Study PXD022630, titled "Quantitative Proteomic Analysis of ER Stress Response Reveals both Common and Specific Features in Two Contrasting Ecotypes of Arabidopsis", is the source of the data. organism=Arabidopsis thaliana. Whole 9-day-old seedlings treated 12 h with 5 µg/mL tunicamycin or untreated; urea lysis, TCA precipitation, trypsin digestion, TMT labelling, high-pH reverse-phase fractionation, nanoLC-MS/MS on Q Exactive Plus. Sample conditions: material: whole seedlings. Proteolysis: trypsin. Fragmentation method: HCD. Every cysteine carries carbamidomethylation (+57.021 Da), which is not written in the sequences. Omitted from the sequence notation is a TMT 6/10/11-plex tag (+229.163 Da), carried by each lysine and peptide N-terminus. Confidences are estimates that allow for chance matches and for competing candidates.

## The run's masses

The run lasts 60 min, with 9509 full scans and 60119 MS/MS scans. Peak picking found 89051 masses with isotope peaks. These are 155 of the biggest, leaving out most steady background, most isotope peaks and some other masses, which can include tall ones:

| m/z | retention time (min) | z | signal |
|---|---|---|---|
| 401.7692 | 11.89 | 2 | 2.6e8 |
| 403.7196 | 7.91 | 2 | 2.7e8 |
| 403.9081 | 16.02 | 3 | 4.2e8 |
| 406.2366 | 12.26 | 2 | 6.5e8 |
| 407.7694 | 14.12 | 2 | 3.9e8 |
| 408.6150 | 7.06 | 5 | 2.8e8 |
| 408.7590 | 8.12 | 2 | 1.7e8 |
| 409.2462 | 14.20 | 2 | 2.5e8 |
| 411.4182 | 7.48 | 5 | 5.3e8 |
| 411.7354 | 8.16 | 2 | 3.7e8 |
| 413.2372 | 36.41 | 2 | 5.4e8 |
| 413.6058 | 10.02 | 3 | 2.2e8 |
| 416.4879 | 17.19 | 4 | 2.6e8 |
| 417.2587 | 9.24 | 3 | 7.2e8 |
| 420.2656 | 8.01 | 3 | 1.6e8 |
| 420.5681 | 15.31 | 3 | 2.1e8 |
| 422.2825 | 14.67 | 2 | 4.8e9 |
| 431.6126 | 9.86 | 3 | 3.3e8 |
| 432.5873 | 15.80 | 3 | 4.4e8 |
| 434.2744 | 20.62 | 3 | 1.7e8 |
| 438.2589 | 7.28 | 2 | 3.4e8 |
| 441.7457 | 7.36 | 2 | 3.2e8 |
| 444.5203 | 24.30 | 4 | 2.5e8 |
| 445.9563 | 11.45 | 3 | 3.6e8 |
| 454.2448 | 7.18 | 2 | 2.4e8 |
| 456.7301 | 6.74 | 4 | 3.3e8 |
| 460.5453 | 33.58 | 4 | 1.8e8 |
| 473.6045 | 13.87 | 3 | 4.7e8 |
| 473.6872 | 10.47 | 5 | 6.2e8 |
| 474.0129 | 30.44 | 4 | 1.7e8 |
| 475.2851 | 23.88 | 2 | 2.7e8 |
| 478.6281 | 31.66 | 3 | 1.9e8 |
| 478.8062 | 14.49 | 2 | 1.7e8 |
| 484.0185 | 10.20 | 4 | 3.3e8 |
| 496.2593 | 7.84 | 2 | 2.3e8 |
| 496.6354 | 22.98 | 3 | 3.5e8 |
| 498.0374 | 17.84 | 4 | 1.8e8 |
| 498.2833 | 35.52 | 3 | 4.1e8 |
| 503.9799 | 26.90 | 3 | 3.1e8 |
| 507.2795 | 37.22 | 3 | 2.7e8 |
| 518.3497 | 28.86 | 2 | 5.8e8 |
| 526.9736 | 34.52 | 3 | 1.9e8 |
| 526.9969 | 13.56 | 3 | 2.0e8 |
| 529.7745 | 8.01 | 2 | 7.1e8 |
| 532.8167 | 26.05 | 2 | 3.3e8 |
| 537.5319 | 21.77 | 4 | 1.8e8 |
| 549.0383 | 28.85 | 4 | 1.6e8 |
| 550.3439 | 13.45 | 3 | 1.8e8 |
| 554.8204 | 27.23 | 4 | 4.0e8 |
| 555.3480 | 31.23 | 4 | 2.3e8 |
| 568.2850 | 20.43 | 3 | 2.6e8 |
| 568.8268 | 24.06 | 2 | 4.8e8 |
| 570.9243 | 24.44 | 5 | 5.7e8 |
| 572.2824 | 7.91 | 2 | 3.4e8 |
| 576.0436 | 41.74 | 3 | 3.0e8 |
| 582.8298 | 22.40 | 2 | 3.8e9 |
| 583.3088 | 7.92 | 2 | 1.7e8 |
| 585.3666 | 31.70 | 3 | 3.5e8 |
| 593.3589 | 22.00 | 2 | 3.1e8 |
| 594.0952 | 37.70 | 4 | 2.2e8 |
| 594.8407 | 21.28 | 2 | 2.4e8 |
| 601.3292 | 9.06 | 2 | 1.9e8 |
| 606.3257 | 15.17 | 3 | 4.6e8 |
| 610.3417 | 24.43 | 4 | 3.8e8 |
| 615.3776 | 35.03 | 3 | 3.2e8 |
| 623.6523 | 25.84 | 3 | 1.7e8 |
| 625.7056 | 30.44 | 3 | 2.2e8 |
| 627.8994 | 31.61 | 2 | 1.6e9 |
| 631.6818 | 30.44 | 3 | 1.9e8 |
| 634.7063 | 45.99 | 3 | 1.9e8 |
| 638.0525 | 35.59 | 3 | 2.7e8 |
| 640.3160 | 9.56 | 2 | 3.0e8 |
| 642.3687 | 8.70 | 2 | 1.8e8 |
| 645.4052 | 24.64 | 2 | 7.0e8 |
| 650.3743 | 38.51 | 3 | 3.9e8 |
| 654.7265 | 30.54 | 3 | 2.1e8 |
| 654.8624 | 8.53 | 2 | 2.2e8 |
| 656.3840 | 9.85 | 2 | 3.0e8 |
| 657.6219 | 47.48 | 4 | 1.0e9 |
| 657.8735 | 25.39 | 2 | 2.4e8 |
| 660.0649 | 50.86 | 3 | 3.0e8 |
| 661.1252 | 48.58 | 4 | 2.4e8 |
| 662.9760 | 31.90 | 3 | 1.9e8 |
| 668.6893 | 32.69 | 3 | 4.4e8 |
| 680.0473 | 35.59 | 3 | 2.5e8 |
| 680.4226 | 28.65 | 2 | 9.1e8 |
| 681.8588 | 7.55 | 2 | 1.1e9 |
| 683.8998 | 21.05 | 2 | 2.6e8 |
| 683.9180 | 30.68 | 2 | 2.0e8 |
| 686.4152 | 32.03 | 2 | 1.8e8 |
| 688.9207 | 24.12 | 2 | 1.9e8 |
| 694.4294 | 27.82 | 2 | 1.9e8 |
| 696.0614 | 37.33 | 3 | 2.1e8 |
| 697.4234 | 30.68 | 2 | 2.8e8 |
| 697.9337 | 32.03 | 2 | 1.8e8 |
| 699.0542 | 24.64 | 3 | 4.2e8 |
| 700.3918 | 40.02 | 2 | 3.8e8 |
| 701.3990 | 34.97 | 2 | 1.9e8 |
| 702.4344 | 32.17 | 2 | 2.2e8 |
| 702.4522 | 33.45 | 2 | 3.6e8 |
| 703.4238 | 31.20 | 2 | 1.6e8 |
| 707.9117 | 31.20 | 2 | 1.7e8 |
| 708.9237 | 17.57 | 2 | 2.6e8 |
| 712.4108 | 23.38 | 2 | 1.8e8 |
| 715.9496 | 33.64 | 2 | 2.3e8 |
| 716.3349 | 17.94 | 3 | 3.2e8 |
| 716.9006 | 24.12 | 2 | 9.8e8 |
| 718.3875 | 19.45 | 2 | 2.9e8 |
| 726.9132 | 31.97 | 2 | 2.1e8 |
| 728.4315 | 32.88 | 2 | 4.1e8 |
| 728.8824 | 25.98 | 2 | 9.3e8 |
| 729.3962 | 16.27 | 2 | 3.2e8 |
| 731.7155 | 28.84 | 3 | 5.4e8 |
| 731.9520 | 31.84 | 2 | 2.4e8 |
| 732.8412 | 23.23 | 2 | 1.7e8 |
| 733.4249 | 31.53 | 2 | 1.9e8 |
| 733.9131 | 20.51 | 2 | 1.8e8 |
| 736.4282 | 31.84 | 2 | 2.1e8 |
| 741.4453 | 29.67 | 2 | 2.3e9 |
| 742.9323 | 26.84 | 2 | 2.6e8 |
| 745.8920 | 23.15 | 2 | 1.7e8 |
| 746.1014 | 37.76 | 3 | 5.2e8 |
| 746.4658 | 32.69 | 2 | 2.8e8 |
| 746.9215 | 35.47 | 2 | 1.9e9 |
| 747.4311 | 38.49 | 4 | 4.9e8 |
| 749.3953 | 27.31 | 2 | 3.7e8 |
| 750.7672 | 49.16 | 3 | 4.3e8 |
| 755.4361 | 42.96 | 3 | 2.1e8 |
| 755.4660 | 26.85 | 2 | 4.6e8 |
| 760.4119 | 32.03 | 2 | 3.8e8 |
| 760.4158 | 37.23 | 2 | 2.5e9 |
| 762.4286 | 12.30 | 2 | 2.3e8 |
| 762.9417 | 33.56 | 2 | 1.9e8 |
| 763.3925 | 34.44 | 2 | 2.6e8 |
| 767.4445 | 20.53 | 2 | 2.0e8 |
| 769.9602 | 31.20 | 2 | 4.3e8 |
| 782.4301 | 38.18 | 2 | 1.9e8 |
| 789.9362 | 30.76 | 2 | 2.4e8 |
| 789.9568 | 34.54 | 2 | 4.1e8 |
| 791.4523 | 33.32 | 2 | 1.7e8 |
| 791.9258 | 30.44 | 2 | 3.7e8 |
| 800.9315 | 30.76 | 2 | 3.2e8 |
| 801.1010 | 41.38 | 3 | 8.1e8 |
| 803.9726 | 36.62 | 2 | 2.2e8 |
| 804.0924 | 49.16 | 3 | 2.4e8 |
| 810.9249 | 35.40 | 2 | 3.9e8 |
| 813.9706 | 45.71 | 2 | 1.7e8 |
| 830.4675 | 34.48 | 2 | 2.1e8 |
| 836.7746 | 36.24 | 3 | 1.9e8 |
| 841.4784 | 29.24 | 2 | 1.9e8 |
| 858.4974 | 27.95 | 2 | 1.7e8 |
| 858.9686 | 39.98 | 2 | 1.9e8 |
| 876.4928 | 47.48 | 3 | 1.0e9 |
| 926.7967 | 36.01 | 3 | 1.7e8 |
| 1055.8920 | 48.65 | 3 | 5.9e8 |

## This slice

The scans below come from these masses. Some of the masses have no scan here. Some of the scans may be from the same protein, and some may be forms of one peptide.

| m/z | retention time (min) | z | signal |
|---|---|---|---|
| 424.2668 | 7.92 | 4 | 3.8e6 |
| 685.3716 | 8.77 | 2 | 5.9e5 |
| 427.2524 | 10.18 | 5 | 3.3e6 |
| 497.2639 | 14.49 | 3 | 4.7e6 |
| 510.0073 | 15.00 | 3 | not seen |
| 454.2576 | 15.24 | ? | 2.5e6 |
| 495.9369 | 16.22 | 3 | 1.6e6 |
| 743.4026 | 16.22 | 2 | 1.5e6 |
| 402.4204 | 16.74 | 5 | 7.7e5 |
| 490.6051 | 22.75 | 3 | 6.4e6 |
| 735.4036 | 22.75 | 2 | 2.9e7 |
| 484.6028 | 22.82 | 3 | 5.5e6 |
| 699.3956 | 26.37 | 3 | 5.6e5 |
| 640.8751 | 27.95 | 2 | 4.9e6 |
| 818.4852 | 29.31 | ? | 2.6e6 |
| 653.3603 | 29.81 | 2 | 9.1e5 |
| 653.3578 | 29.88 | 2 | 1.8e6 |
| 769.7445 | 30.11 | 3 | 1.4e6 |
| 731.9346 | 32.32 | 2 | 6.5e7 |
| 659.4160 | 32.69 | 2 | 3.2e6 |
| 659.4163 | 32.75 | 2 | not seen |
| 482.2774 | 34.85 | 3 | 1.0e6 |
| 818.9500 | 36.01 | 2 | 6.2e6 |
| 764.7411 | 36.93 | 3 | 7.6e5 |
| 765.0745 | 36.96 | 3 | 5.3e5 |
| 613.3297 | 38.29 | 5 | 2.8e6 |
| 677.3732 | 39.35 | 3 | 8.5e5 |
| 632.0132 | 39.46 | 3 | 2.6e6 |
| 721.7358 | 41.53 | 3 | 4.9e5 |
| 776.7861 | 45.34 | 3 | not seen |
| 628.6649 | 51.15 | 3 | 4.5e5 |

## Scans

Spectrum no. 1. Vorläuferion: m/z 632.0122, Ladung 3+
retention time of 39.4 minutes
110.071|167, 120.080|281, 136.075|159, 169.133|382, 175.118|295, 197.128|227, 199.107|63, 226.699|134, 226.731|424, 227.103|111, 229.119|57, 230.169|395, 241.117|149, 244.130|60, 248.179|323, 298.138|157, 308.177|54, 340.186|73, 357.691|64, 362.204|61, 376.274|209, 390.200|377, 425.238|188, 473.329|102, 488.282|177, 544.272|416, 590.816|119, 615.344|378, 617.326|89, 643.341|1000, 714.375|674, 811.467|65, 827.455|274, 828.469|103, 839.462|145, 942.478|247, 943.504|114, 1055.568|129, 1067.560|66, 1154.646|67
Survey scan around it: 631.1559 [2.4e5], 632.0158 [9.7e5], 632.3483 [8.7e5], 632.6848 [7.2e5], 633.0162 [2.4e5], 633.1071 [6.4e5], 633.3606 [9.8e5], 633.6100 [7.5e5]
Proposed peptide: CPGVPVIDLPEAIER (very high)
Source protein: Inositol-tetrakisphosphate 1-kinase 1 (ITPK1, Q9SBA5)
Fragment assignments: 175.118: y1, 488.282: y4, 617.326: y5, 714.375: y6, 357.691: y6^2+, 827.455: y7, 942.478: y8, 1055.568: y9, 1154.646: y10, 390.200: b1, 544.272: b3, 643.341: b4, 839.462: b6, 1067.560: b8, 362.204: a1, 615.344: a4, 811.467: a6, 169.133: VP-CO internal, 197.128: VP internal, 199.107: PE-CO internal, 227.103: PE internal, 229.119: ID internal, 298.138: PEA internal, 340.186: LPE internal, 425.238: PVID internal, 230.169: cleaved tag, 828.469: y7 isotope

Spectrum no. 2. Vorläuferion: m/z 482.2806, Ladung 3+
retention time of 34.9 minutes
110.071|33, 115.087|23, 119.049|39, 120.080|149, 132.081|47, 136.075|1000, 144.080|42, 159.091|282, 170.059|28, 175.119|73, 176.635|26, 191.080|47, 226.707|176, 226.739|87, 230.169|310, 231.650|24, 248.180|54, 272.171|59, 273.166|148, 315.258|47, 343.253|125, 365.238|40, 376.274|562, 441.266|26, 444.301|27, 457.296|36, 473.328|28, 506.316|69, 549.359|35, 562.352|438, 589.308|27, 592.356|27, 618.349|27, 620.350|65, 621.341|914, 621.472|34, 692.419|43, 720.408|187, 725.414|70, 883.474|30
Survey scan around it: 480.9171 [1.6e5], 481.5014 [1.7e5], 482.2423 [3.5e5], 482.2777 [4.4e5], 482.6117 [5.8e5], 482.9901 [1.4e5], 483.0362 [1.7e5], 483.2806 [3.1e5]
Proposed peptide: LYDVYWK (high)
Source protein: Inositol-tetrakisphosphate 1-kinase 1 (ITPK1, Q9SBA5)
Fragment assignments: 376.274: y1, 562.352: y2, 725.414: y3, 343.253: b1, 506.316: b2, 621.341: b3, 720.408: b4, 883.474: b5, 273.166: y2-NH3^2+, 315.258: a1, 692.419: a4, 136.075: imm. Y, 159.091: imm. W, 230.169: cleaved tag

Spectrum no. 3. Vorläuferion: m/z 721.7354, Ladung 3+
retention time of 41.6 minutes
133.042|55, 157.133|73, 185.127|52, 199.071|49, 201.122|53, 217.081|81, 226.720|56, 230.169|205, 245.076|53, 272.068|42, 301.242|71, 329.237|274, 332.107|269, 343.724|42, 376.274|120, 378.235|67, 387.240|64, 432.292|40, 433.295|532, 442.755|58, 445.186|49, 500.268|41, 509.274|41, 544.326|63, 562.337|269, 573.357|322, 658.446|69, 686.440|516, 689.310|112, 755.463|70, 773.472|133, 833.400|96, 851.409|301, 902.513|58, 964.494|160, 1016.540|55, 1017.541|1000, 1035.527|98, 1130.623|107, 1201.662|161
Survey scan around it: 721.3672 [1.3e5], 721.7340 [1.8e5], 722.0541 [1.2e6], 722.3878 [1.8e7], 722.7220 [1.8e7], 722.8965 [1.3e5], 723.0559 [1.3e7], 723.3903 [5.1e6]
Proposed peptide: KGEEDPLCITWK (moderate)
Source protein: Filament-like plant protein 7 (C24_LOCUS13187, A0A5S9XF75), if the peptide is right
Fragment assignments: 376.274: y1, 562.337: y2, 773.472: b3, 387.240: b3^2+, 902.513: b4, 1017.541: b5, 509.274: b5^2+, 544.326: y2-H2O, 755.463: b3-H2O, 378.235: b3-H2O^2+, 442.755: b4-H2O^2+, 500.268: b5-H2O^2+, 133.042: imm. C(cam), 230.169: cleaved tag

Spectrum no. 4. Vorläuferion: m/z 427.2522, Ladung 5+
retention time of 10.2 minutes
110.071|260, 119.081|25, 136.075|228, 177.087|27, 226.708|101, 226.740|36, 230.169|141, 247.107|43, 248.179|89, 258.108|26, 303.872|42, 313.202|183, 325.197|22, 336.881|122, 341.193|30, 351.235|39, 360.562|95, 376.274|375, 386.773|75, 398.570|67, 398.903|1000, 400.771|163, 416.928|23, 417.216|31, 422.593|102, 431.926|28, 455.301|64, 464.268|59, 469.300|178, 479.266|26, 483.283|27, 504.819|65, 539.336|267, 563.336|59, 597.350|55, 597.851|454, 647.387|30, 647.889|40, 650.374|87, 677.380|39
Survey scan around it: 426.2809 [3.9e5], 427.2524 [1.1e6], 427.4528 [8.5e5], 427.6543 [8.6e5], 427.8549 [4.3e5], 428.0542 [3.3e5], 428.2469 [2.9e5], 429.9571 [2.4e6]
Proposed peptide: KGGVHAADVATQYK (very high)
Source protein: Mitochondrial outer membrane protein porin 2 (VDAC2, Q9FJX3)
Fragment assignments: 376.274: y1, 539.336: y2, 351.235: b3^2+, 400.771: b4^2+, 469.300: b5^2+, 313.202: b5^3+, 504.819: b6^2+, 336.881: b6^3+, 360.562: b7^3+, 597.851: b8^2+, 398.903: b8^3+, 647.387: b9^2+, 431.926: b9^3+, 650.374: y3-NH3, 258.108: AAD internal, 110.071: imm. H, 136.075: imm. Y, 230.169: cleaved tag, 647.889: b9^2+ isotope

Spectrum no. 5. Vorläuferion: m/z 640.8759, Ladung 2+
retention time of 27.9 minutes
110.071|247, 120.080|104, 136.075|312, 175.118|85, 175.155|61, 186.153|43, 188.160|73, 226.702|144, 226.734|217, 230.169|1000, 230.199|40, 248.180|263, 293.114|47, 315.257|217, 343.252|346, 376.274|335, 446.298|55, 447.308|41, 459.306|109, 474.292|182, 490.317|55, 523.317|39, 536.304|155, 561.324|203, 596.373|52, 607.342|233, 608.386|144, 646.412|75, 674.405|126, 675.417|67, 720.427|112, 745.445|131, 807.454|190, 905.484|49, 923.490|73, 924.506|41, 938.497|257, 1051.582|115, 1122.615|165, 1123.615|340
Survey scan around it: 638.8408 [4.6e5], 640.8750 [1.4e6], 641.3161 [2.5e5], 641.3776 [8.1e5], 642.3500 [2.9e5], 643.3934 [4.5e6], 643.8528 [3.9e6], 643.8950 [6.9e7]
Proposed peptide: LMSLACK (very high)
Source protein: Naringenin,2-oxoglutarate 3-dioxygenase (F3H, Q9S818)
Fragment assignments: 376.274: y1, 536.304: y2, 607.342: y3, 720.427: y4, 807.454: y5, 938.497: y6, 343.252: b1, 474.292: b2, 561.324: b3, 674.405: b4, 745.445: b5, 315.257: a1, 446.298: a2, 646.412: a4, 230.169: cleaved tag, 675.417: b4 isotope

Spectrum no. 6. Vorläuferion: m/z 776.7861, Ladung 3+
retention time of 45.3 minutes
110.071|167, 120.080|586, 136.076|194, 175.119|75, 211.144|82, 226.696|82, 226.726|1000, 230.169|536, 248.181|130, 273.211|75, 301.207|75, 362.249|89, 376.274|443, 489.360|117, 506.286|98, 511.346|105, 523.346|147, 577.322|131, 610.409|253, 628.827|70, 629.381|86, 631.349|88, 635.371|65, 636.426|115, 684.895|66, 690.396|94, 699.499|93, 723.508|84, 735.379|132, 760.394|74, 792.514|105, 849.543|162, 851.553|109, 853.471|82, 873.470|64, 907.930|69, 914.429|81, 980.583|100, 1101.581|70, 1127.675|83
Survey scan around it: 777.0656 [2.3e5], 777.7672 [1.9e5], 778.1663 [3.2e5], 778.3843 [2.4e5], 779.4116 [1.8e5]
Proposed peptide: APIVLQEFVN[Deamidated]HGGVIFK selected as M+1 (high)
Source protein: Inositol-tetrakisphosphate 1-kinase 1 (ITPK1, Q9SBA5)
Fragment assignments: 376.274: y1, 523.346: y2, 636.426: y3, 792.514: y5, 849.543: y6, 301.207: b1, 511.346: b3, 610.409: b4, 723.508: b5, 851.553: b6, 980.583: b7, 1127.675: b8, 273.211: a1, 211.144: PI internal, 110.071: imm. H, 120.080: imm. F, 230.169: cleaved tag

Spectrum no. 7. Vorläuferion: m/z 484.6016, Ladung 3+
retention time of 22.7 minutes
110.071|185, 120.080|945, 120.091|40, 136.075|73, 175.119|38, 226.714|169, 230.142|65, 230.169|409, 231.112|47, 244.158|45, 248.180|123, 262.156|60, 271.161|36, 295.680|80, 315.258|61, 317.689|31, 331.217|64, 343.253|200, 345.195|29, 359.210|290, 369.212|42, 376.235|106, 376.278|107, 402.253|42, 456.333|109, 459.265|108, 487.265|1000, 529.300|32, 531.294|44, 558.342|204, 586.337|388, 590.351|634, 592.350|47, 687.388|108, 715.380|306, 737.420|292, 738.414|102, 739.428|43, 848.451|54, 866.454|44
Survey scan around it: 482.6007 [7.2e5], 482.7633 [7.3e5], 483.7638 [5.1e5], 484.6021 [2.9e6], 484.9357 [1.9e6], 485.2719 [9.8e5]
Proposed peptide: EQVEFMT[Dehydrated]K (high)
Source protein: Aspartate aminotransferase, cytoplasmic isozyme 1 (ASP2, P46645)
Fragment assignments: 376.278: y1, 590.351: y3, 295.680: y3^2+, 737.420: y4, 369.212: y4^2+, 866.454: y5, 359.210: b1, 487.265: b2, 586.337: b3, 715.380: b4, 848.451: y5-H2O, 331.217: a1, 558.342: a3, 687.388: a4, 120.080: imm. F, 230.169: cleaved tag, 738.414: y4 isotope, 739.428: y4 2nd isotope

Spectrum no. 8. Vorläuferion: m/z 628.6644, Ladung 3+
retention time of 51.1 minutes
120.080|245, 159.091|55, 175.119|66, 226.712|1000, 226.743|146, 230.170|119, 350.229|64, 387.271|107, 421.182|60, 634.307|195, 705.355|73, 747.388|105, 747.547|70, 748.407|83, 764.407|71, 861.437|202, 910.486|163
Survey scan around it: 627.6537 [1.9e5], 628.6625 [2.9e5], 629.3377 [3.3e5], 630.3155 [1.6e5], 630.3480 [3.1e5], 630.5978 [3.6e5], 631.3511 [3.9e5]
Proposed peptide: ESMGLNLFNFDVIR (high)
Source protein: Inositol-tetrakisphosphate 1-kinase 1 (ITPK1, Q9SBA5)
Fragment assignments: 175.119: y1, 387.271: y3, 910.486: y7, 634.307: b4, 747.388: b5, 861.437: b6, 120.080: imm. F, 230.170: cleaved tag

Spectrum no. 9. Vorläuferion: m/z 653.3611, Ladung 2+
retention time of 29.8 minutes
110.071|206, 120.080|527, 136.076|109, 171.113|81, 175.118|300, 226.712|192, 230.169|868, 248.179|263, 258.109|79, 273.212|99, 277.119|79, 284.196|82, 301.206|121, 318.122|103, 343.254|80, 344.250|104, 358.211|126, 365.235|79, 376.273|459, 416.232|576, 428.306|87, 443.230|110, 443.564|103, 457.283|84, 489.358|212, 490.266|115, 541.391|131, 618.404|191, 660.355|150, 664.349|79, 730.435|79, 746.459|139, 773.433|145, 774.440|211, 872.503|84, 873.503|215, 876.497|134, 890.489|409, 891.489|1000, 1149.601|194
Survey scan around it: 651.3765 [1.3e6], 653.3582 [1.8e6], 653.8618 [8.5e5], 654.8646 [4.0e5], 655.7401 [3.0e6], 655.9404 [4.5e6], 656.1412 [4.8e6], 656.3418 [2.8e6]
Proposed peptide: ADPFLVVCR (very high)
Source protein: At4g33625 (At4g33625, Q8GXK1)
Fragment assignments: 175.118: y1, 890.489: y7, 301.206: b1, 416.232: b2, 660.355: b4, 773.433: b5, 872.503: b6, 318.122: y2-NH3, 273.212: a1, 358.211: PFL internal, 457.283: PFLV internal, 120.080: imm. F, 230.169: cleaved tag

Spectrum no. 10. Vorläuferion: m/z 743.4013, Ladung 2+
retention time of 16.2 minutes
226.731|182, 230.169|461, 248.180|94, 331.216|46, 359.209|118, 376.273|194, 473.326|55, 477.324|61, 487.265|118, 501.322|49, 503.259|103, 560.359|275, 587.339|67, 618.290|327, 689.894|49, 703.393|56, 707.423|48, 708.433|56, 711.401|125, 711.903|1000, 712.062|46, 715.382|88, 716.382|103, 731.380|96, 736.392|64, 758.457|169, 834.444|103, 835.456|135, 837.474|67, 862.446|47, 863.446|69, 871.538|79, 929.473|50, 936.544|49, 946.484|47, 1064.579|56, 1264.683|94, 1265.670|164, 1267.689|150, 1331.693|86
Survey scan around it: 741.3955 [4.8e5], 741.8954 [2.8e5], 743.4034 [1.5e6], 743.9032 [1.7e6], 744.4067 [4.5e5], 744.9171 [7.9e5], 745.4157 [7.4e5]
Compared with scan 7, the neutral mass is about 34.01 Da heavier. The peaks in common include scan 7's b1, b2, b4 and y1.
Proposed peptide: EQVEFM[Oxidation]TK (high)
Source protein: Aspartate aminotransferase, cytoplasmic isozyme 1 (ASP2, P46645)
Fragment assignments: 376.273: y1, 477.324: y2, 359.209: b1, 487.265: b2, 715.382: b4, 862.446: b5, 560.359: y3-CH4SO, 707.423: y4-CH4SO, 331.216: a1, 834.444: a5, 711.401: precursor-CH4SO^2+, 230.169: cleaved tag

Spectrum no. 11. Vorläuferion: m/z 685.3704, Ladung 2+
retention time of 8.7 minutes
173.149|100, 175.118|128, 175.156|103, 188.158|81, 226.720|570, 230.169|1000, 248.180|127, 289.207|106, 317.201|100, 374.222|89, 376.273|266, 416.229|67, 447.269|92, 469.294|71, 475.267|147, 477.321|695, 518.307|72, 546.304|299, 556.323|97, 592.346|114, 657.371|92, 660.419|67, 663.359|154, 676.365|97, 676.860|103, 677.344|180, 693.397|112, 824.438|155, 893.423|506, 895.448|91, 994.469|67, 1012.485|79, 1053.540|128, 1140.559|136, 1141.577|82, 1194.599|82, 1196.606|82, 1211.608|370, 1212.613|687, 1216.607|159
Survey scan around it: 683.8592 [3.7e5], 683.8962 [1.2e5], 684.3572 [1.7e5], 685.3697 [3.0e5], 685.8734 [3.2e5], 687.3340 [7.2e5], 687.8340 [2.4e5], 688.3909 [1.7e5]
Proposed peptide: SGTAMTDTK (very high)
Source protein: Isopentenyl-diphosphate Delta-isomerase II, chloroplastic (IPP2, Q42553)
Fragment assignments: 376.273: y1, 477.321: y2, 592.346: y3, 693.397: y4, 824.438: y5, 1053.540: y8, 317.201: b1, 374.222: b2, 475.267: b3, 546.304: b4, 677.344: b5, 893.423: b7, 994.469: b8, 289.207: a1, 447.269: a3, 518.307: a4, 676.365: precursor-H2O^2+, 676.860: precursor-NH3^2+, 230.169: cleaved tag

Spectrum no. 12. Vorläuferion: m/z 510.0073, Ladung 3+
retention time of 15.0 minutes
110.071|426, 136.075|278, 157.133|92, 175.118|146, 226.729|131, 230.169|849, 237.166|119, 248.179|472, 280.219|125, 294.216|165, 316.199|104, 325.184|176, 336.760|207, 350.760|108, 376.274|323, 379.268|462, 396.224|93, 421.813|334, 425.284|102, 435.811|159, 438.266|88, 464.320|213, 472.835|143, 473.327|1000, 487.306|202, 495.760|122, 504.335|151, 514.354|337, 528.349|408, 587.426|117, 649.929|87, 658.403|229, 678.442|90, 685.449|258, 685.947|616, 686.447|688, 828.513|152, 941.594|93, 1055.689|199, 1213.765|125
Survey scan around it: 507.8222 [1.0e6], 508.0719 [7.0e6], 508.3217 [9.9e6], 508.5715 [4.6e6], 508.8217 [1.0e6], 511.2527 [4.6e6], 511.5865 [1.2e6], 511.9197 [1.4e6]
Proposed peptide: KIGIGQPK (very high)
Source protein: T-complex protein 1 subunit beta (CCT2, Q940P8)
Fragment assignments: 376.274: y1, 473.327: y2, 237.166: y2^2+, 658.403: y4, 828.513: y6, 941.594: y7, 587.426: b1, 294.216: b1^2+, 350.760: b2^2+, 379.268: b3^2+, 435.811: b4^2+, 464.320: b5^2+, 1055.689: b6, 528.349: b6^2+, 504.335: precursor-NH3^3+, 396.224: IGQP internal, 230.169: cleaved tag

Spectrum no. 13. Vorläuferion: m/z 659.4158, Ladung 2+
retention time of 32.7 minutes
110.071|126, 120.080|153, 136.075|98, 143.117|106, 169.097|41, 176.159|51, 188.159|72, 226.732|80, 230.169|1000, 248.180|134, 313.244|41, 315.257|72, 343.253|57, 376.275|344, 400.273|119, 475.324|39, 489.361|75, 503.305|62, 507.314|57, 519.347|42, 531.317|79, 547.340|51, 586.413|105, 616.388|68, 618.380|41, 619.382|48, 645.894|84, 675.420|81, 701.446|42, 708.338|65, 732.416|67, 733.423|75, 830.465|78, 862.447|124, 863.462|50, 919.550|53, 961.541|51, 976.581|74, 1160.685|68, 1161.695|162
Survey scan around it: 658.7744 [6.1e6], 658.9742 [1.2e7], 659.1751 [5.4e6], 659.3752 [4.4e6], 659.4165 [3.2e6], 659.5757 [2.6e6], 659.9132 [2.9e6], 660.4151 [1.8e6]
Proposed peptide: LGFANPLK (very high)
Source protein: GDSL esterase/lipase At5g14450 (At5g14450, Q9LY84)
Fragment assignments: 376.275: y1, 489.361: y2, 586.413: y3, 343.253: b1, 400.273: b2, 547.340: b3, 618.380: b4, 732.416: b5, 315.257: a1, 519.347: a3, 120.080: imm. F, 230.169: cleaved tag

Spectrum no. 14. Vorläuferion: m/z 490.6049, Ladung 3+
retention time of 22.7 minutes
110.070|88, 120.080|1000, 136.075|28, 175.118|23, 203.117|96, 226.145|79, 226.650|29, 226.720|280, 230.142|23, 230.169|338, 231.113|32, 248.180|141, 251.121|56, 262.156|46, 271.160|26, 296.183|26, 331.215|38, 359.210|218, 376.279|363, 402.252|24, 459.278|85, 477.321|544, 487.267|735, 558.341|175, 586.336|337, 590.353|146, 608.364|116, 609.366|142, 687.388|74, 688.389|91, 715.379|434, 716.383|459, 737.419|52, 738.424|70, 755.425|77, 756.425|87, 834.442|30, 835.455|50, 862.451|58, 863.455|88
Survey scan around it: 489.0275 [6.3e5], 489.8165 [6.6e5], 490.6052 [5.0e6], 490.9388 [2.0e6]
Compared with scan 10, this peptide measures about 16.00 Da lighter. Shared peaks include that scan's b1, b2, b4, b5, y1 and y2.
Proposed peptide: EQVEFMTK (very high)
Source protein: Aspartate aminotransferase, cytoplasmic isozyme 1 (ASP2, P46645)
Fragment assignments: 376.279: y1, 477.321: y2, 608.364: y3, 755.425: y4, 359.210: b1, 487.267: b2, 586.336: b3, 715.379: b4, 862.451: b5, 590.353: y3-H2O, 737.419: y4-H2O, 331.215: a1, 459.278: a2, 558.341: a3, 687.388: a4, 834.442: a5, 120.080: imm. F, 230.169: cleaved tag

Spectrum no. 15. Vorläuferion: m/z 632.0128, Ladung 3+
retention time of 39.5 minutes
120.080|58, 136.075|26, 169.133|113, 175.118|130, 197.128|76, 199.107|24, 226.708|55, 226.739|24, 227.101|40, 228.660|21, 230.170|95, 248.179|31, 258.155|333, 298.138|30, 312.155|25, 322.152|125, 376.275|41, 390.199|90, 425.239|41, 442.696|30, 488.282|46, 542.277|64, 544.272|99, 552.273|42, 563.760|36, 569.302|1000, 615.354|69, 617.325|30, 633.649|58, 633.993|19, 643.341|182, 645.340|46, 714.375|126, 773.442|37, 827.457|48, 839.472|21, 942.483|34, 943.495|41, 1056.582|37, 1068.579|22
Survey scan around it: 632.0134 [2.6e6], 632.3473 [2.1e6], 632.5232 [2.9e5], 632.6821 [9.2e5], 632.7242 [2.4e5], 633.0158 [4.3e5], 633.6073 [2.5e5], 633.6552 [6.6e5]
Same precursor as scan 1 and at about the same time. Shared peaks include that scan's b4, b6, y1, y4, y5, y6, y7 and y8.
Proposed peptide: CPGVPVIDLPEAIER (very high)
Source protein: Inositol-tetrakisphosphate 1-kinase 1 (ITPK1, Q9SBA5)
Fragment assignments: 175.118: y1, 488.282: y4, 617.325: y5, 714.375: y6, 827.457: y7, 942.483: y8, 390.199: b1, 544.272: b3, 643.341: b4, 839.472: b6, 569.302: y10-NH3^2+, 615.354: a4, 169.133: VP-CO internal, 197.128: VP internal, 199.107: PE-CO internal, 227.101: PE internal, 298.138: PEA internal, 425.239: PVID internal, 230.170: cleaved tag

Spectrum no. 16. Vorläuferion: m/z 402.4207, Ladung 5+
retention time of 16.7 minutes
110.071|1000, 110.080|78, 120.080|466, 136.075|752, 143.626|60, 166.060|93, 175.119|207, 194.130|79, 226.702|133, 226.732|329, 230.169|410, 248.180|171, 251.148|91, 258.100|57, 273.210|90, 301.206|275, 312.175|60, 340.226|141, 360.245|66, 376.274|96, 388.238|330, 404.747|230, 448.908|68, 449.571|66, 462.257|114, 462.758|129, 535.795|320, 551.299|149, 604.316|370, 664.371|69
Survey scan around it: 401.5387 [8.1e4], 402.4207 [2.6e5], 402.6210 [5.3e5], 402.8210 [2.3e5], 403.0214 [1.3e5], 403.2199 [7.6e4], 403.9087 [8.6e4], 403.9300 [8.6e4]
Proposed peptide: ASYLHHFDEFKR (very high)
Source protein: Mitochondrial outer membrane protein porin 2 (VDAC2, Q9FJX3)
Fragment assignments: 175.119: y1, 340.226: y3^2+, 404.747: y4^2+, 462.257: y5^2+, 535.795: y6^2+, 604.316: y7^2+, 448.908: y8^3+, 301.206: b1, 388.238: b2, 551.299: b3, 664.371: b4, 273.210: a1, 360.245: a2, 251.148: LH internal, 110.071: imm. H, 120.080: imm. F, 136.075: imm. Y, 230.169: cleaved tag, 462.758: y5^2+ isotope

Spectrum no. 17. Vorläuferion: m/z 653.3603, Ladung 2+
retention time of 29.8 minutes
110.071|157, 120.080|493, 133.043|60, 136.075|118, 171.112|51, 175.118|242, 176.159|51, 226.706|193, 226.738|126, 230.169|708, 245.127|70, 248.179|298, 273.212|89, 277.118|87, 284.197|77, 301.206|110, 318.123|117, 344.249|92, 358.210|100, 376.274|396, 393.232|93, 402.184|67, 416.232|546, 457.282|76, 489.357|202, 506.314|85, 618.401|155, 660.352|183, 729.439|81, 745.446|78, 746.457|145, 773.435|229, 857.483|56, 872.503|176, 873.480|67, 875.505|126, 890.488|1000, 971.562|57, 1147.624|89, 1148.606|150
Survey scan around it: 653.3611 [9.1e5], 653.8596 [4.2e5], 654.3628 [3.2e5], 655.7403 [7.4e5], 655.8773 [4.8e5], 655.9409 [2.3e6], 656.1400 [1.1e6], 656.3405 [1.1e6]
Same precursor as scan 9 and at about the same time. Shared peaks include scan 9's b1, b2, b4, b5, b6, y1 and y7.
Proposed peptide: ADPFLVVCR (very high)
Source protein: At4g33625 (At4g33625, Q8GXK1)
Fragment assignments: 175.118: y1, 890.488: y7, 301.206: b1, 416.232: b2, 660.352: b4, 773.435: b5, 872.503: b6, 318.123: y2-NH3, 273.212: a1, 745.446: a5, 245.127: PF internal, 358.210: PFL internal, 457.282: PFLV internal, 120.080: imm. F, 133.043: imm. C(cam), 230.169: cleaved tag

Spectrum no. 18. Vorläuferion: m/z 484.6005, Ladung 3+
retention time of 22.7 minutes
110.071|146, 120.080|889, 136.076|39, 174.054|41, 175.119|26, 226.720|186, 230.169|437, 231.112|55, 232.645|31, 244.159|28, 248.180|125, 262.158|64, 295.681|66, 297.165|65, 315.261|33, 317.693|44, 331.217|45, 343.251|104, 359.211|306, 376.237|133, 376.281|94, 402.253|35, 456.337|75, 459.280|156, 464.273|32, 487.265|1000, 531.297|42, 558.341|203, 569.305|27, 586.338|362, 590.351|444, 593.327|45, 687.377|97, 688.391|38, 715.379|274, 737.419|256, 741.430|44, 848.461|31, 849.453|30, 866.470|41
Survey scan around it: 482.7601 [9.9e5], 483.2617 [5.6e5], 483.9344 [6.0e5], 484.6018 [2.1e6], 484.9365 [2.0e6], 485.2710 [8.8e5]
Same precursor as scan 7 and at about the same time. Recurring here: scan 7's b2, b3, b4, y1, y3, y3^2+, y4 and y5.
Proposed peptide: EQVEFMT[Dehydrated]K (high)
Source protein: Aspartate aminotransferase, cytoplasmic isozyme 1 (ASP2, P46645)
Fragment assignments: 376.281: y1, 590.351: y3, 295.681: y3^2+, 737.419: y4, 866.470: y5, 359.211: b1, 487.265: b2, 586.338: b3, 715.379: b4, 848.461: y5-H2O, 849.453: y5-NH3, 569.305: b3-NH3, 331.217: a1, 459.280: a2, 558.341: a3, 687.377: a4, 120.080: imm. F, 230.169: cleaved tag, 688.391: a4 isotope

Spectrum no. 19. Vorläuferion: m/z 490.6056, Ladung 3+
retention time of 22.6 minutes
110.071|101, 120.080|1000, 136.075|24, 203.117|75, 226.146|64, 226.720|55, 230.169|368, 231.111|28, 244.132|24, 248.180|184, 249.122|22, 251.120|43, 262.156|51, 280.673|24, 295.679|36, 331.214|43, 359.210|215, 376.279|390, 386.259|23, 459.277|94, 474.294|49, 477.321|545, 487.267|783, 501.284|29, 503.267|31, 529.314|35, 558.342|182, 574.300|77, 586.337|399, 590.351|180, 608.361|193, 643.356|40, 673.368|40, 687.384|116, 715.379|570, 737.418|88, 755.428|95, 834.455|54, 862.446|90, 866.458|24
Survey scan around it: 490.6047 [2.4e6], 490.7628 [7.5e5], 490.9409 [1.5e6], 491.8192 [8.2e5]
The same precursor as scan 14 and at about the same time. The peaks in common include scan 14's b1, b2, b3, b4, b5, y2, y3 and y4.
Proposed peptide: EQVEFMTK (very high)
Source protein: Aspartate aminotransferase, cytoplasmic isozyme 1 (ASP2, P46645)
Fragment assignments: 477.321: y2, 608.361: y3, 755.428: y4, 359.210: b1, 487.267: b2, 586.337: b3, 715.379: b4, 862.446: b5, 590.351: y3-H2O, 295.679: y3-H2O^2+, 737.418: y4-H2O, 866.458: y5-H2O, 331.214: a1, 459.277: a2, 558.342: a3, 687.384: a4, 834.455: a5, 120.080: imm. F, 230.169: cleaved tag

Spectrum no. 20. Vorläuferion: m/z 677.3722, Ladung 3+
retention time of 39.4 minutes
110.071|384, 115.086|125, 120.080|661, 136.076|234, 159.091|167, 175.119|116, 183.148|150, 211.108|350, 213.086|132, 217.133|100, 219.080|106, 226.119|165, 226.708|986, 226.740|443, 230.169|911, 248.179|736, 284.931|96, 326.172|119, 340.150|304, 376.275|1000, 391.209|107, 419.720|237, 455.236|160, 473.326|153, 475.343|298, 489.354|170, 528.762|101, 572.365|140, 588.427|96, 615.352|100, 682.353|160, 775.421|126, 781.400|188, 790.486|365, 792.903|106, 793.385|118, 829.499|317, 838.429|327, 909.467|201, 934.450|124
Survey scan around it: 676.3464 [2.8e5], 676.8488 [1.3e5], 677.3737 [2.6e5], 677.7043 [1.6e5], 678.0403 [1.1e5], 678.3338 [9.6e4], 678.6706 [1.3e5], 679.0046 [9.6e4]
Proposed peptide: M[Oxidation]ASFVGAM[Oxidation]AISDLVK (very high)
Source protein: T-complex protein 1 subunit beta (CCT2, Q940P8)
Fragment assignments: 376.275: y1, 475.343: y2, 588.427: y3, 790.486: y5, 838.429: b6, 909.467: b7, 120.080: imm. F, 230.169: cleaved tag

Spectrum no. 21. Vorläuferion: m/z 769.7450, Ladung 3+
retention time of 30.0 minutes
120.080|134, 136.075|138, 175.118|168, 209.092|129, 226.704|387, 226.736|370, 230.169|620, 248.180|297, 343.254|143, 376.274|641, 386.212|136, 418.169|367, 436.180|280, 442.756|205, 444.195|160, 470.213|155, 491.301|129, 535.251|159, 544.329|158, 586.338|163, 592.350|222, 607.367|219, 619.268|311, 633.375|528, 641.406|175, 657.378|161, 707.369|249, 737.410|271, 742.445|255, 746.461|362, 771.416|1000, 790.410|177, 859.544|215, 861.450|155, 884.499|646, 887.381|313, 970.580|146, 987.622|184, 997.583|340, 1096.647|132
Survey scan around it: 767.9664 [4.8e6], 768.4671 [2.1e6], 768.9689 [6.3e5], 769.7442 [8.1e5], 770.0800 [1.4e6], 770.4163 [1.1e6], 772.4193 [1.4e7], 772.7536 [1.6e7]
Proposed peptide: IENANILVANTAM[Oxidation]DTDK (very high)
Source protein: T-complex protein 1 subunit beta (CCT2, Q940P8)
Fragment assignments: 376.274: y1, 491.301: y2, 592.350: y3, 707.369: y4, 861.450: y14^2+, 343.254: b1, 586.338: b3, 657.378: b4, 771.416: b5, 884.499: b6, 997.583: b7, 1096.647: b8, 790.410: y5-CH4SO, 230.169: cleaved tag

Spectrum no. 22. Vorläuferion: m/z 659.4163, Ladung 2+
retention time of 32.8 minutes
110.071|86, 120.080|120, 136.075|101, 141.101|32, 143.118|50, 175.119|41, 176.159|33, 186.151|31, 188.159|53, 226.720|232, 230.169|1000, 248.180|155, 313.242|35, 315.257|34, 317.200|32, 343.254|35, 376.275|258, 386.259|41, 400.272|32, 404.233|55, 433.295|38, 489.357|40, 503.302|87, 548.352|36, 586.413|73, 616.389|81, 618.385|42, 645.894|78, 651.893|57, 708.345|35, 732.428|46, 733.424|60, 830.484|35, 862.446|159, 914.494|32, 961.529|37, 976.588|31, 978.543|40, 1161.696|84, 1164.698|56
Same precursor as scan 13 and at about the same time. Recurring here: scan 13's b1, b2, b4, b5, y1, y2 and y3.
Proposed peptide: LGFANPLK (very high)
Source protein: GDSL esterase/lipase At5g14450 (At5g14450, Q9LY84)
Fragment assignments: 376.275: y1, 489.357: y2, 586.413: y3, 386.259: y5^2+, 343.254: b1, 400.272: b2, 618.385: b4, 732.428: b5, 315.257: a1, 120.080: imm. F, 230.169: cleaved tag

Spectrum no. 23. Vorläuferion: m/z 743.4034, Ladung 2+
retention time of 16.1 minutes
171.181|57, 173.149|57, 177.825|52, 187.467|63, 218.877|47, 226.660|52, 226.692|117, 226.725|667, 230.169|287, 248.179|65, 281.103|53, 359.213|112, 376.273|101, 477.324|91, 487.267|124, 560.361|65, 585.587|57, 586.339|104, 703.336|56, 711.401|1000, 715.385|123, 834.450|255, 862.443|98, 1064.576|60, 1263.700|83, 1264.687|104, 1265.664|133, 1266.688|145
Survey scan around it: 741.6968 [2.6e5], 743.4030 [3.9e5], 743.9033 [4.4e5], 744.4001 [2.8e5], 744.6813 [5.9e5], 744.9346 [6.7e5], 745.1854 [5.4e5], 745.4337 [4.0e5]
The same precursor as scan 10 and at about the same time. Shared peaks include that scan's b1, b2, b4, b5, y1 and y2.
Proposed peptide: EQVEFM[Oxidation]TK (very high)
Source protein: Aspartate aminotransferase, cytoplasmic isozyme 1 (ASP2, P46645)
Fragment assignments: 376.273: y1, 477.324: y2, 359.213: b1, 487.267: b2, 586.339: b3, 715.385: b4, 862.443: b5, 560.361: y3-CH4SO, 834.450: a5, 711.401: precursor-CH4SO^2+, 230.169: cleaved tag

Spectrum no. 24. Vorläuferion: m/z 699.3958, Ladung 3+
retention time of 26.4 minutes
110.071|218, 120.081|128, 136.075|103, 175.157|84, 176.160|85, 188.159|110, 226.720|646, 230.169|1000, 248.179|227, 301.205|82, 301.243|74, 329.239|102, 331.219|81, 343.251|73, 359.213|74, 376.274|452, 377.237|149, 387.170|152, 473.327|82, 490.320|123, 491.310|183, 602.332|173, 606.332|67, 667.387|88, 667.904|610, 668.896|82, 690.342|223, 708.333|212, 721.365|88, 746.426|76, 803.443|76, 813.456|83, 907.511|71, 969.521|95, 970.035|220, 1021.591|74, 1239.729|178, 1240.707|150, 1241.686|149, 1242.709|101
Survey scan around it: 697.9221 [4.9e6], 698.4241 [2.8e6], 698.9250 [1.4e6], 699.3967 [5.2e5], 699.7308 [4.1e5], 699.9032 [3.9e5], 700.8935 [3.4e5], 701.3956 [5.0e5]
Proposed peptide: ATAELFGVKDDDK (high)
Source protein: Eukaryotic translation initiation factor 3 subunit J (At1g66070, Q9C8D8)
Fragment assignments: 376.274: y1, 606.332: y3, 721.365: y4, 301.205: b1, 602.332: b4, 803.443: b11^2+, 120.081: imm. F, 230.169: cleaved tag

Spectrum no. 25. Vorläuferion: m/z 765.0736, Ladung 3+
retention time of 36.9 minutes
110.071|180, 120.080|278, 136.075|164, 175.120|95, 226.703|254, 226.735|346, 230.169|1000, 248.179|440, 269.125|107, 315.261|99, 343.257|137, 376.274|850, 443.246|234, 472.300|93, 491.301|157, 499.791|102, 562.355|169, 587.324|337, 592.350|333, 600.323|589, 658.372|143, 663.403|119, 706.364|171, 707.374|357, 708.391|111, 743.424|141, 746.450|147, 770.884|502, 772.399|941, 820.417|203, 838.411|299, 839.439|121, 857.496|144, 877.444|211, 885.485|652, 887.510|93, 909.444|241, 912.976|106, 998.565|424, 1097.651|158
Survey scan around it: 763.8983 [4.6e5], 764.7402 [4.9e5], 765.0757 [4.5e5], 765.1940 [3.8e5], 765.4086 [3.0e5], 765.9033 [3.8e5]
Proposed peptide: IEN[Deamidated]ANILVANTAMDTDK selected as M+1 (high)
Source protein: T-complex protein 1 subunit beta (CCT2, Q940P8)
Fragment assignments: 376.274: y1, 491.301: y2, 592.350: y3, 707.374: y4, 838.411: y5, 909.444: y6, 343.257: b1, 472.300: b2, 587.324: b3, 658.372: b4, 772.399: b5, 885.485: b6, 998.565: b7, 1097.651: b8, 820.417: y5-H2O, 315.261: a1, 857.496: a6, 230.169: cleaved tag

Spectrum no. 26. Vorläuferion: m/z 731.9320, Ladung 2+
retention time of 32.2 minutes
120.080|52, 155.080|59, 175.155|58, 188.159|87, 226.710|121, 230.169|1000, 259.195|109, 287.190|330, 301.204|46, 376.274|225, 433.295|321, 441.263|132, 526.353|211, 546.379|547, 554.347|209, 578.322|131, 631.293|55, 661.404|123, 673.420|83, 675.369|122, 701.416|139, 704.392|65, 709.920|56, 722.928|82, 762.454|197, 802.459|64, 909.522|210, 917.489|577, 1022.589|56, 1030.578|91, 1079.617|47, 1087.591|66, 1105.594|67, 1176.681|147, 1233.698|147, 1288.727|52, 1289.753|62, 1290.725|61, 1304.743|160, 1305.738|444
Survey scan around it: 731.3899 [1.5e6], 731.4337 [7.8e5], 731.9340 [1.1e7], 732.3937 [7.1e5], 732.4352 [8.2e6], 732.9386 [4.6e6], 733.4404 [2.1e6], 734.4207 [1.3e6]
Proposed peptide: GPGLFTDIGK (very high)
Source protein: Mitochondrial outer membrane protein porin 2 (VDAC2, Q9FJX3)
Fragment assignments: 376.274: y1, 433.295: y2, 546.379: y3, 661.404: y4, 762.454: y5, 909.522: y6, 1079.617: y8, 1176.681: y9, 287.190: b1, 441.263: b3, 554.347: b4, 701.416: b5, 802.459: b6, 917.489: b7, 1030.578: b8, 1087.591: b9, 259.195: a1, 526.353: a4, 673.420: a5, 722.928: precursor-H2O^2+, 155.080: PG internal, 120.080: imm. F, 230.169: cleaved tag

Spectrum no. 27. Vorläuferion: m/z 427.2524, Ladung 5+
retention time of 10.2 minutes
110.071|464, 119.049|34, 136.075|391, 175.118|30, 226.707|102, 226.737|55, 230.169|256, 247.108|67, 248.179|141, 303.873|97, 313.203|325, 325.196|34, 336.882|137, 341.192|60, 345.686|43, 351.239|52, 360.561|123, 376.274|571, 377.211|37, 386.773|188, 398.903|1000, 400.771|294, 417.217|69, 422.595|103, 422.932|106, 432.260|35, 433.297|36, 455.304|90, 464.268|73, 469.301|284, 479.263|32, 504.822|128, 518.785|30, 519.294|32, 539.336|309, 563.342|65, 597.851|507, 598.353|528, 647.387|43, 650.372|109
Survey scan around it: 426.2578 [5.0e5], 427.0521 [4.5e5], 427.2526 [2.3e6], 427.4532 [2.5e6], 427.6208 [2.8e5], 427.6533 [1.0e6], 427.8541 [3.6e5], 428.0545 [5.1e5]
The same precursor as scan 4 and at about the same time. The peaks in common include that scan's b6^2+, b6^3+, b7^3+, b8^2+, b8^3+, b9^2+, y1 and y2.
Proposed peptide: KGGVHAADVATQYK (very high)
Source protein: Mitochondrial outer membrane protein porin 2 (VDAC2, Q9FJX3)
Fragment assignments: 376.274: y1, 539.336: y2, 351.239: b3^2+, 400.771: b4^2+, 469.301: b5^2+, 313.203: b5^3+, 504.822: b6^2+, 336.882: b6^3+, 360.561: b7^3+, 597.851: b8^2+, 398.903: b8^3+, 647.387: b9^2+, 650.372: y3-NH3, 110.071: imm. H, 136.075: imm. Y, 230.169: cleaved tag, 598.353: b8^2+ isotope

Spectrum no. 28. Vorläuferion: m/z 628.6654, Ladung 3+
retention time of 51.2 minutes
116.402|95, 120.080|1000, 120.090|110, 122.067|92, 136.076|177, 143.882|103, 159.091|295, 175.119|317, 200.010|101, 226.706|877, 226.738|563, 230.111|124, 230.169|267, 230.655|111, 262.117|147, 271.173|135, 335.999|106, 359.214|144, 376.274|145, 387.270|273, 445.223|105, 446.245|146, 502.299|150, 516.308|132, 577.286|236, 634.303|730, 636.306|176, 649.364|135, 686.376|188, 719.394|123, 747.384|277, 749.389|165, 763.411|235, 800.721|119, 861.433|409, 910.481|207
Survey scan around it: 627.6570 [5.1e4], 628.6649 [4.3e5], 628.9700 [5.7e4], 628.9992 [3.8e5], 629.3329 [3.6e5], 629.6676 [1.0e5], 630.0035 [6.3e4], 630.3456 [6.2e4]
Same precursor as scan 8 and at about the same time. Recurring here: that scan's b4, b5, b6, y1, y3 and y7.
Proposed peptide: ESMGLNLFNFDVIR (very high)
Source protein: Inositol-tetrakisphosphate 1-kinase 1 (ITPK1, Q9SBA5)
Fragment assignments: 175.119: y1, 387.270: y3, 502.299: y4, 649.364: y5, 763.411: y6, 910.481: y7, 359.214: b1, 446.245: b2, 577.286: b3, 634.303: b4, 747.384: b5, 861.433: b6, 271.173: y2-NH3, 719.394: a5, 262.117: FN internal, 120.080: imm. F, 230.169: cleaved tag

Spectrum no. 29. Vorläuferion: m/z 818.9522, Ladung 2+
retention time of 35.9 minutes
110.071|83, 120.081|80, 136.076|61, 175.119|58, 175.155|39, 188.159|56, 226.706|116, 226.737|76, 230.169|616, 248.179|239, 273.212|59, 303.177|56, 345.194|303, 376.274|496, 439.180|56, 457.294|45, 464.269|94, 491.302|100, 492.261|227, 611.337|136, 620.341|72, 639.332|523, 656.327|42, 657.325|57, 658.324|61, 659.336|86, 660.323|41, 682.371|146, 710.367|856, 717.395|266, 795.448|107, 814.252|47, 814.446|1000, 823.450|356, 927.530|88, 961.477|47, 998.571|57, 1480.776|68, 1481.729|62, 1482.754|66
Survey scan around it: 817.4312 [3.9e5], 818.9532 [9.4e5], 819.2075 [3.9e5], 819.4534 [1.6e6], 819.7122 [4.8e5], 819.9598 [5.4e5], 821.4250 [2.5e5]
Proposed peptide: DFFALPPEDK (very high)
Source protein: Naringenin,2-oxoglutarate 3-dioxygenase (F3H, Q9S818)
Fragment assignments: 376.274: y1, 491.302: y2, 620.341: y3, 717.395: y4, 814.446: y5, 927.530: y6, 464.269: y6^2+, 998.571: y7, 345.194: b1, 492.261: b2, 639.332: b3, 710.367: b4, 823.450: b5, 611.337: a3, 682.371: a4, 795.448: a5, 439.180: PPED internal, 120.081: imm. F, 230.169: cleaved tag

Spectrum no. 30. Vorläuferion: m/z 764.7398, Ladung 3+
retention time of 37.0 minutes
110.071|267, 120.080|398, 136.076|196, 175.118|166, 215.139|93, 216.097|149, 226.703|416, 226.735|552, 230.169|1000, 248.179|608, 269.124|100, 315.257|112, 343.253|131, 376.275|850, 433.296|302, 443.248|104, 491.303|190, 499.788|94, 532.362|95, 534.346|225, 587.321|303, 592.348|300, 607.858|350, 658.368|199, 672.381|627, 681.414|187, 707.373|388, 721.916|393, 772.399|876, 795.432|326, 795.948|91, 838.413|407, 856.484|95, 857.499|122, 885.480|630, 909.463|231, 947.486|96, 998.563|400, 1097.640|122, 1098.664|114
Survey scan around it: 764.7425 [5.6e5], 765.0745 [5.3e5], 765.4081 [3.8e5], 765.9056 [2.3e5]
Relative to scan 21, the neutral mass is about 15.02 Da lighter. Recurring here: scan 21's b1, y1, y2, y3 and y4.
Proposed peptide: IEN[Deamidated]ANILVANTAMDTDK (very high)
Source protein: T-complex protein 1 subunit beta (CCT2, Q940P8)
Fragment assignments: 376.275: y1, 491.303: y2, 592.348: y3, 707.373: y4, 838.413: y5, 909.463: y6, 343.253: b1, 587.321: b3, 658.368: b4, 772.399: b5, 885.480: b6, 998.563: b7, 1097.640: b8, 315.257: a1, 857.499: a6, 216.097: NT internal, 230.169: cleaved tag

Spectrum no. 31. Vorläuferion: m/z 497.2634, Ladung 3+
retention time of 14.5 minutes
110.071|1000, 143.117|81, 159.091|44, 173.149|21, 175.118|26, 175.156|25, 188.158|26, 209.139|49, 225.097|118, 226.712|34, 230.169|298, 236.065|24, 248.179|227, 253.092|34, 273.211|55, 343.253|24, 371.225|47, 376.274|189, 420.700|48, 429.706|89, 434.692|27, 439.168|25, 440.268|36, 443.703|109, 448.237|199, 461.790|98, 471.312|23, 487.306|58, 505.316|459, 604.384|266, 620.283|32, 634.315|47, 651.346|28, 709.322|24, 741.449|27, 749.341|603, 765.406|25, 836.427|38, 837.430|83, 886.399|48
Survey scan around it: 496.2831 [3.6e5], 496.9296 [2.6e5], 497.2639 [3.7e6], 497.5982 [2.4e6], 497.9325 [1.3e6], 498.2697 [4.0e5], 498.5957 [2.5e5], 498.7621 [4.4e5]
Proposed peptide: W[Dioxidation]WDHVEK (high)
Source protein: Isopentenyl-diphosphate Delta-isomerase II, chloroplastic (IPP2, Q42553) (or a close relative)
Fragment assignments: 376.274: y1, 505.316: y2, 604.384: y3, 741.449: y4, 371.225: y4^2+, 448.237: b1, 634.315: b2, 749.341: b3, 886.399: b4, 443.703: b4^2+, 487.306: y2-H2O, 225.097: DH-CO internal, 253.092: DH internal, 439.168: WDH internal, 110.071: imm. H, 159.091: imm. W, 230.169: cleaved tag

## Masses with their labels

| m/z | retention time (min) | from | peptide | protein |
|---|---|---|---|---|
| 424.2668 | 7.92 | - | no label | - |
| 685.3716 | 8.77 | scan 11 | SGTAMTDTK | IPP2 |
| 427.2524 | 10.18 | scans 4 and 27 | KGGVHAADVATQYK | VDAC2 |
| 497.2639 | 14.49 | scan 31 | W[Dioxidation]WDHVEK | IPP2 (or a close relative) |
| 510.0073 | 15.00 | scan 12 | KIGIGQPK | CCT2 |
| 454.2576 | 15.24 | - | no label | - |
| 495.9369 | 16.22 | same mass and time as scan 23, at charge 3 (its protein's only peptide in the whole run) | EQVEFM[Oxidation]TK | ASP2 (rests on one peptide) |
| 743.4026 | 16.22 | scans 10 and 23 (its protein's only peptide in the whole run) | EQVEFM[Oxidation]TK | ASP2 (rests on one peptide) |
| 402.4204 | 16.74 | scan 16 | ASYLHHFDEFKR | VDAC2 |
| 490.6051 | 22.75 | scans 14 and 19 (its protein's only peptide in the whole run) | EQVEFMTK | ASP2 (rests on one peptide) |
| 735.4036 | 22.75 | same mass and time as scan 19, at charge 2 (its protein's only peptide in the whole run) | EQVEFMTK | ASP2 (rests on one peptide) |
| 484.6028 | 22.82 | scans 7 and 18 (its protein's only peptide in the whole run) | EQVEFMT[Dehydrated]K | ASP2 (rests on one peptide) |
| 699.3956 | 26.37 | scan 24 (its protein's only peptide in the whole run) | ATAELFGVKDDDK | Eukaryotic translation initiation factor 3 subunit J (Q9C8D8) (rests on one peptide) |
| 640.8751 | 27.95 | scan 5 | LMSLACK | F3H |
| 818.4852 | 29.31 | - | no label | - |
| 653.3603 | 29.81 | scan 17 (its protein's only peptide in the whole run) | ADPFLVVCR | At4g33625 (Q8GXK1) (rests on one peptide) |
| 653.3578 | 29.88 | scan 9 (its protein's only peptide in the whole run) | ADPFLVVCR | At4g33625 (Q8GXK1) (rests on one peptide) |
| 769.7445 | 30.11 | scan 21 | IENANILVANTAM[Oxidation]DTDK | CCT2 |
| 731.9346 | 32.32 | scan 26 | GPGLFTDIGK | VDAC2 |
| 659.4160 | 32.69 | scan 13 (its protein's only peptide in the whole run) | LGFANPLK | At5g14450 (rests on one peptide) |
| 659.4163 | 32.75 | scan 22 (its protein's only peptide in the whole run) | LGFANPLK | At5g14450 (rests on one peptide) |
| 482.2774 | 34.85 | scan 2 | LYDVYWK | ITPK1 |
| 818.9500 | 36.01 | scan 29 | DFFALPPEDK | F3H |
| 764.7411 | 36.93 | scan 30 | IEN[Deamidated]ANILVANTAMDTDK | CCT2 |
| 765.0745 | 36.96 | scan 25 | IEN[Deamidated]ANILVANTAMDTDK selected as M+1 | CCT2 |
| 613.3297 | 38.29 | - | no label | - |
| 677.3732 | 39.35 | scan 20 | M[Oxidation]ASFVGAM[Oxidation]AISDLVK | CCT2 |
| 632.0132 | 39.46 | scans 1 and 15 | CPGVPVIDLPEAIER | ITPK1 |
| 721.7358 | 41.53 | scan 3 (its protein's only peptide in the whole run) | KGEEDPLCITWK (uncertain) | Filament-like plant protein 7 (A0A5S9XF75), if the peptide is right (rests on one peptide) |
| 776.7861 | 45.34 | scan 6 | APIVLQEFVN[Deamidated]HGGVIFK selected as M+1 | ITPK1 |
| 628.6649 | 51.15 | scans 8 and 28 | ESMGLNLFNFDVIR | ITPK1 |

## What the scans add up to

- Scans 1, 2, 6, 8, 15 and 28: 4 peptides of Inositol-tetrakisphosphate 1-kinase 1 (ITPK1, Q9SBA5). These scans cover residues 61-67, 77-91, 172-188 and 263-276 of its 319 residues.
- Scans 4, 16, 26 and 27: 3 peptides of Mitochondrial outer membrane protein porin 2 (VDAC2, Q9FJX3). These scans cover residues 4-13, 48-61 and 184-195 of its 276 residues.
- Scans 5 and 29: 2 peptides of Naringenin,2-oxoglutarate 3-dioxygenase (F3H, Q9S818). These scans cover residues 91-100 and 164-170 of its 358 residues.
- Scans 11 and 31: 2 peptides of Isopentenyl-diphosphate Delta-isomerase II, chloroplastic (IPP2, Q42553). These scans cover residues 48-56 and 263-269 of its 284 residues. 1 of the peptides could also come from a close relative.
- Scans 12, 20, 21, 25 and 30: 3 peptides of T-complex protein 1 subunit beta (CCT2, Q940P8). These scans cover residues 21-35, 218-225 and 227-243 of its 527 residues.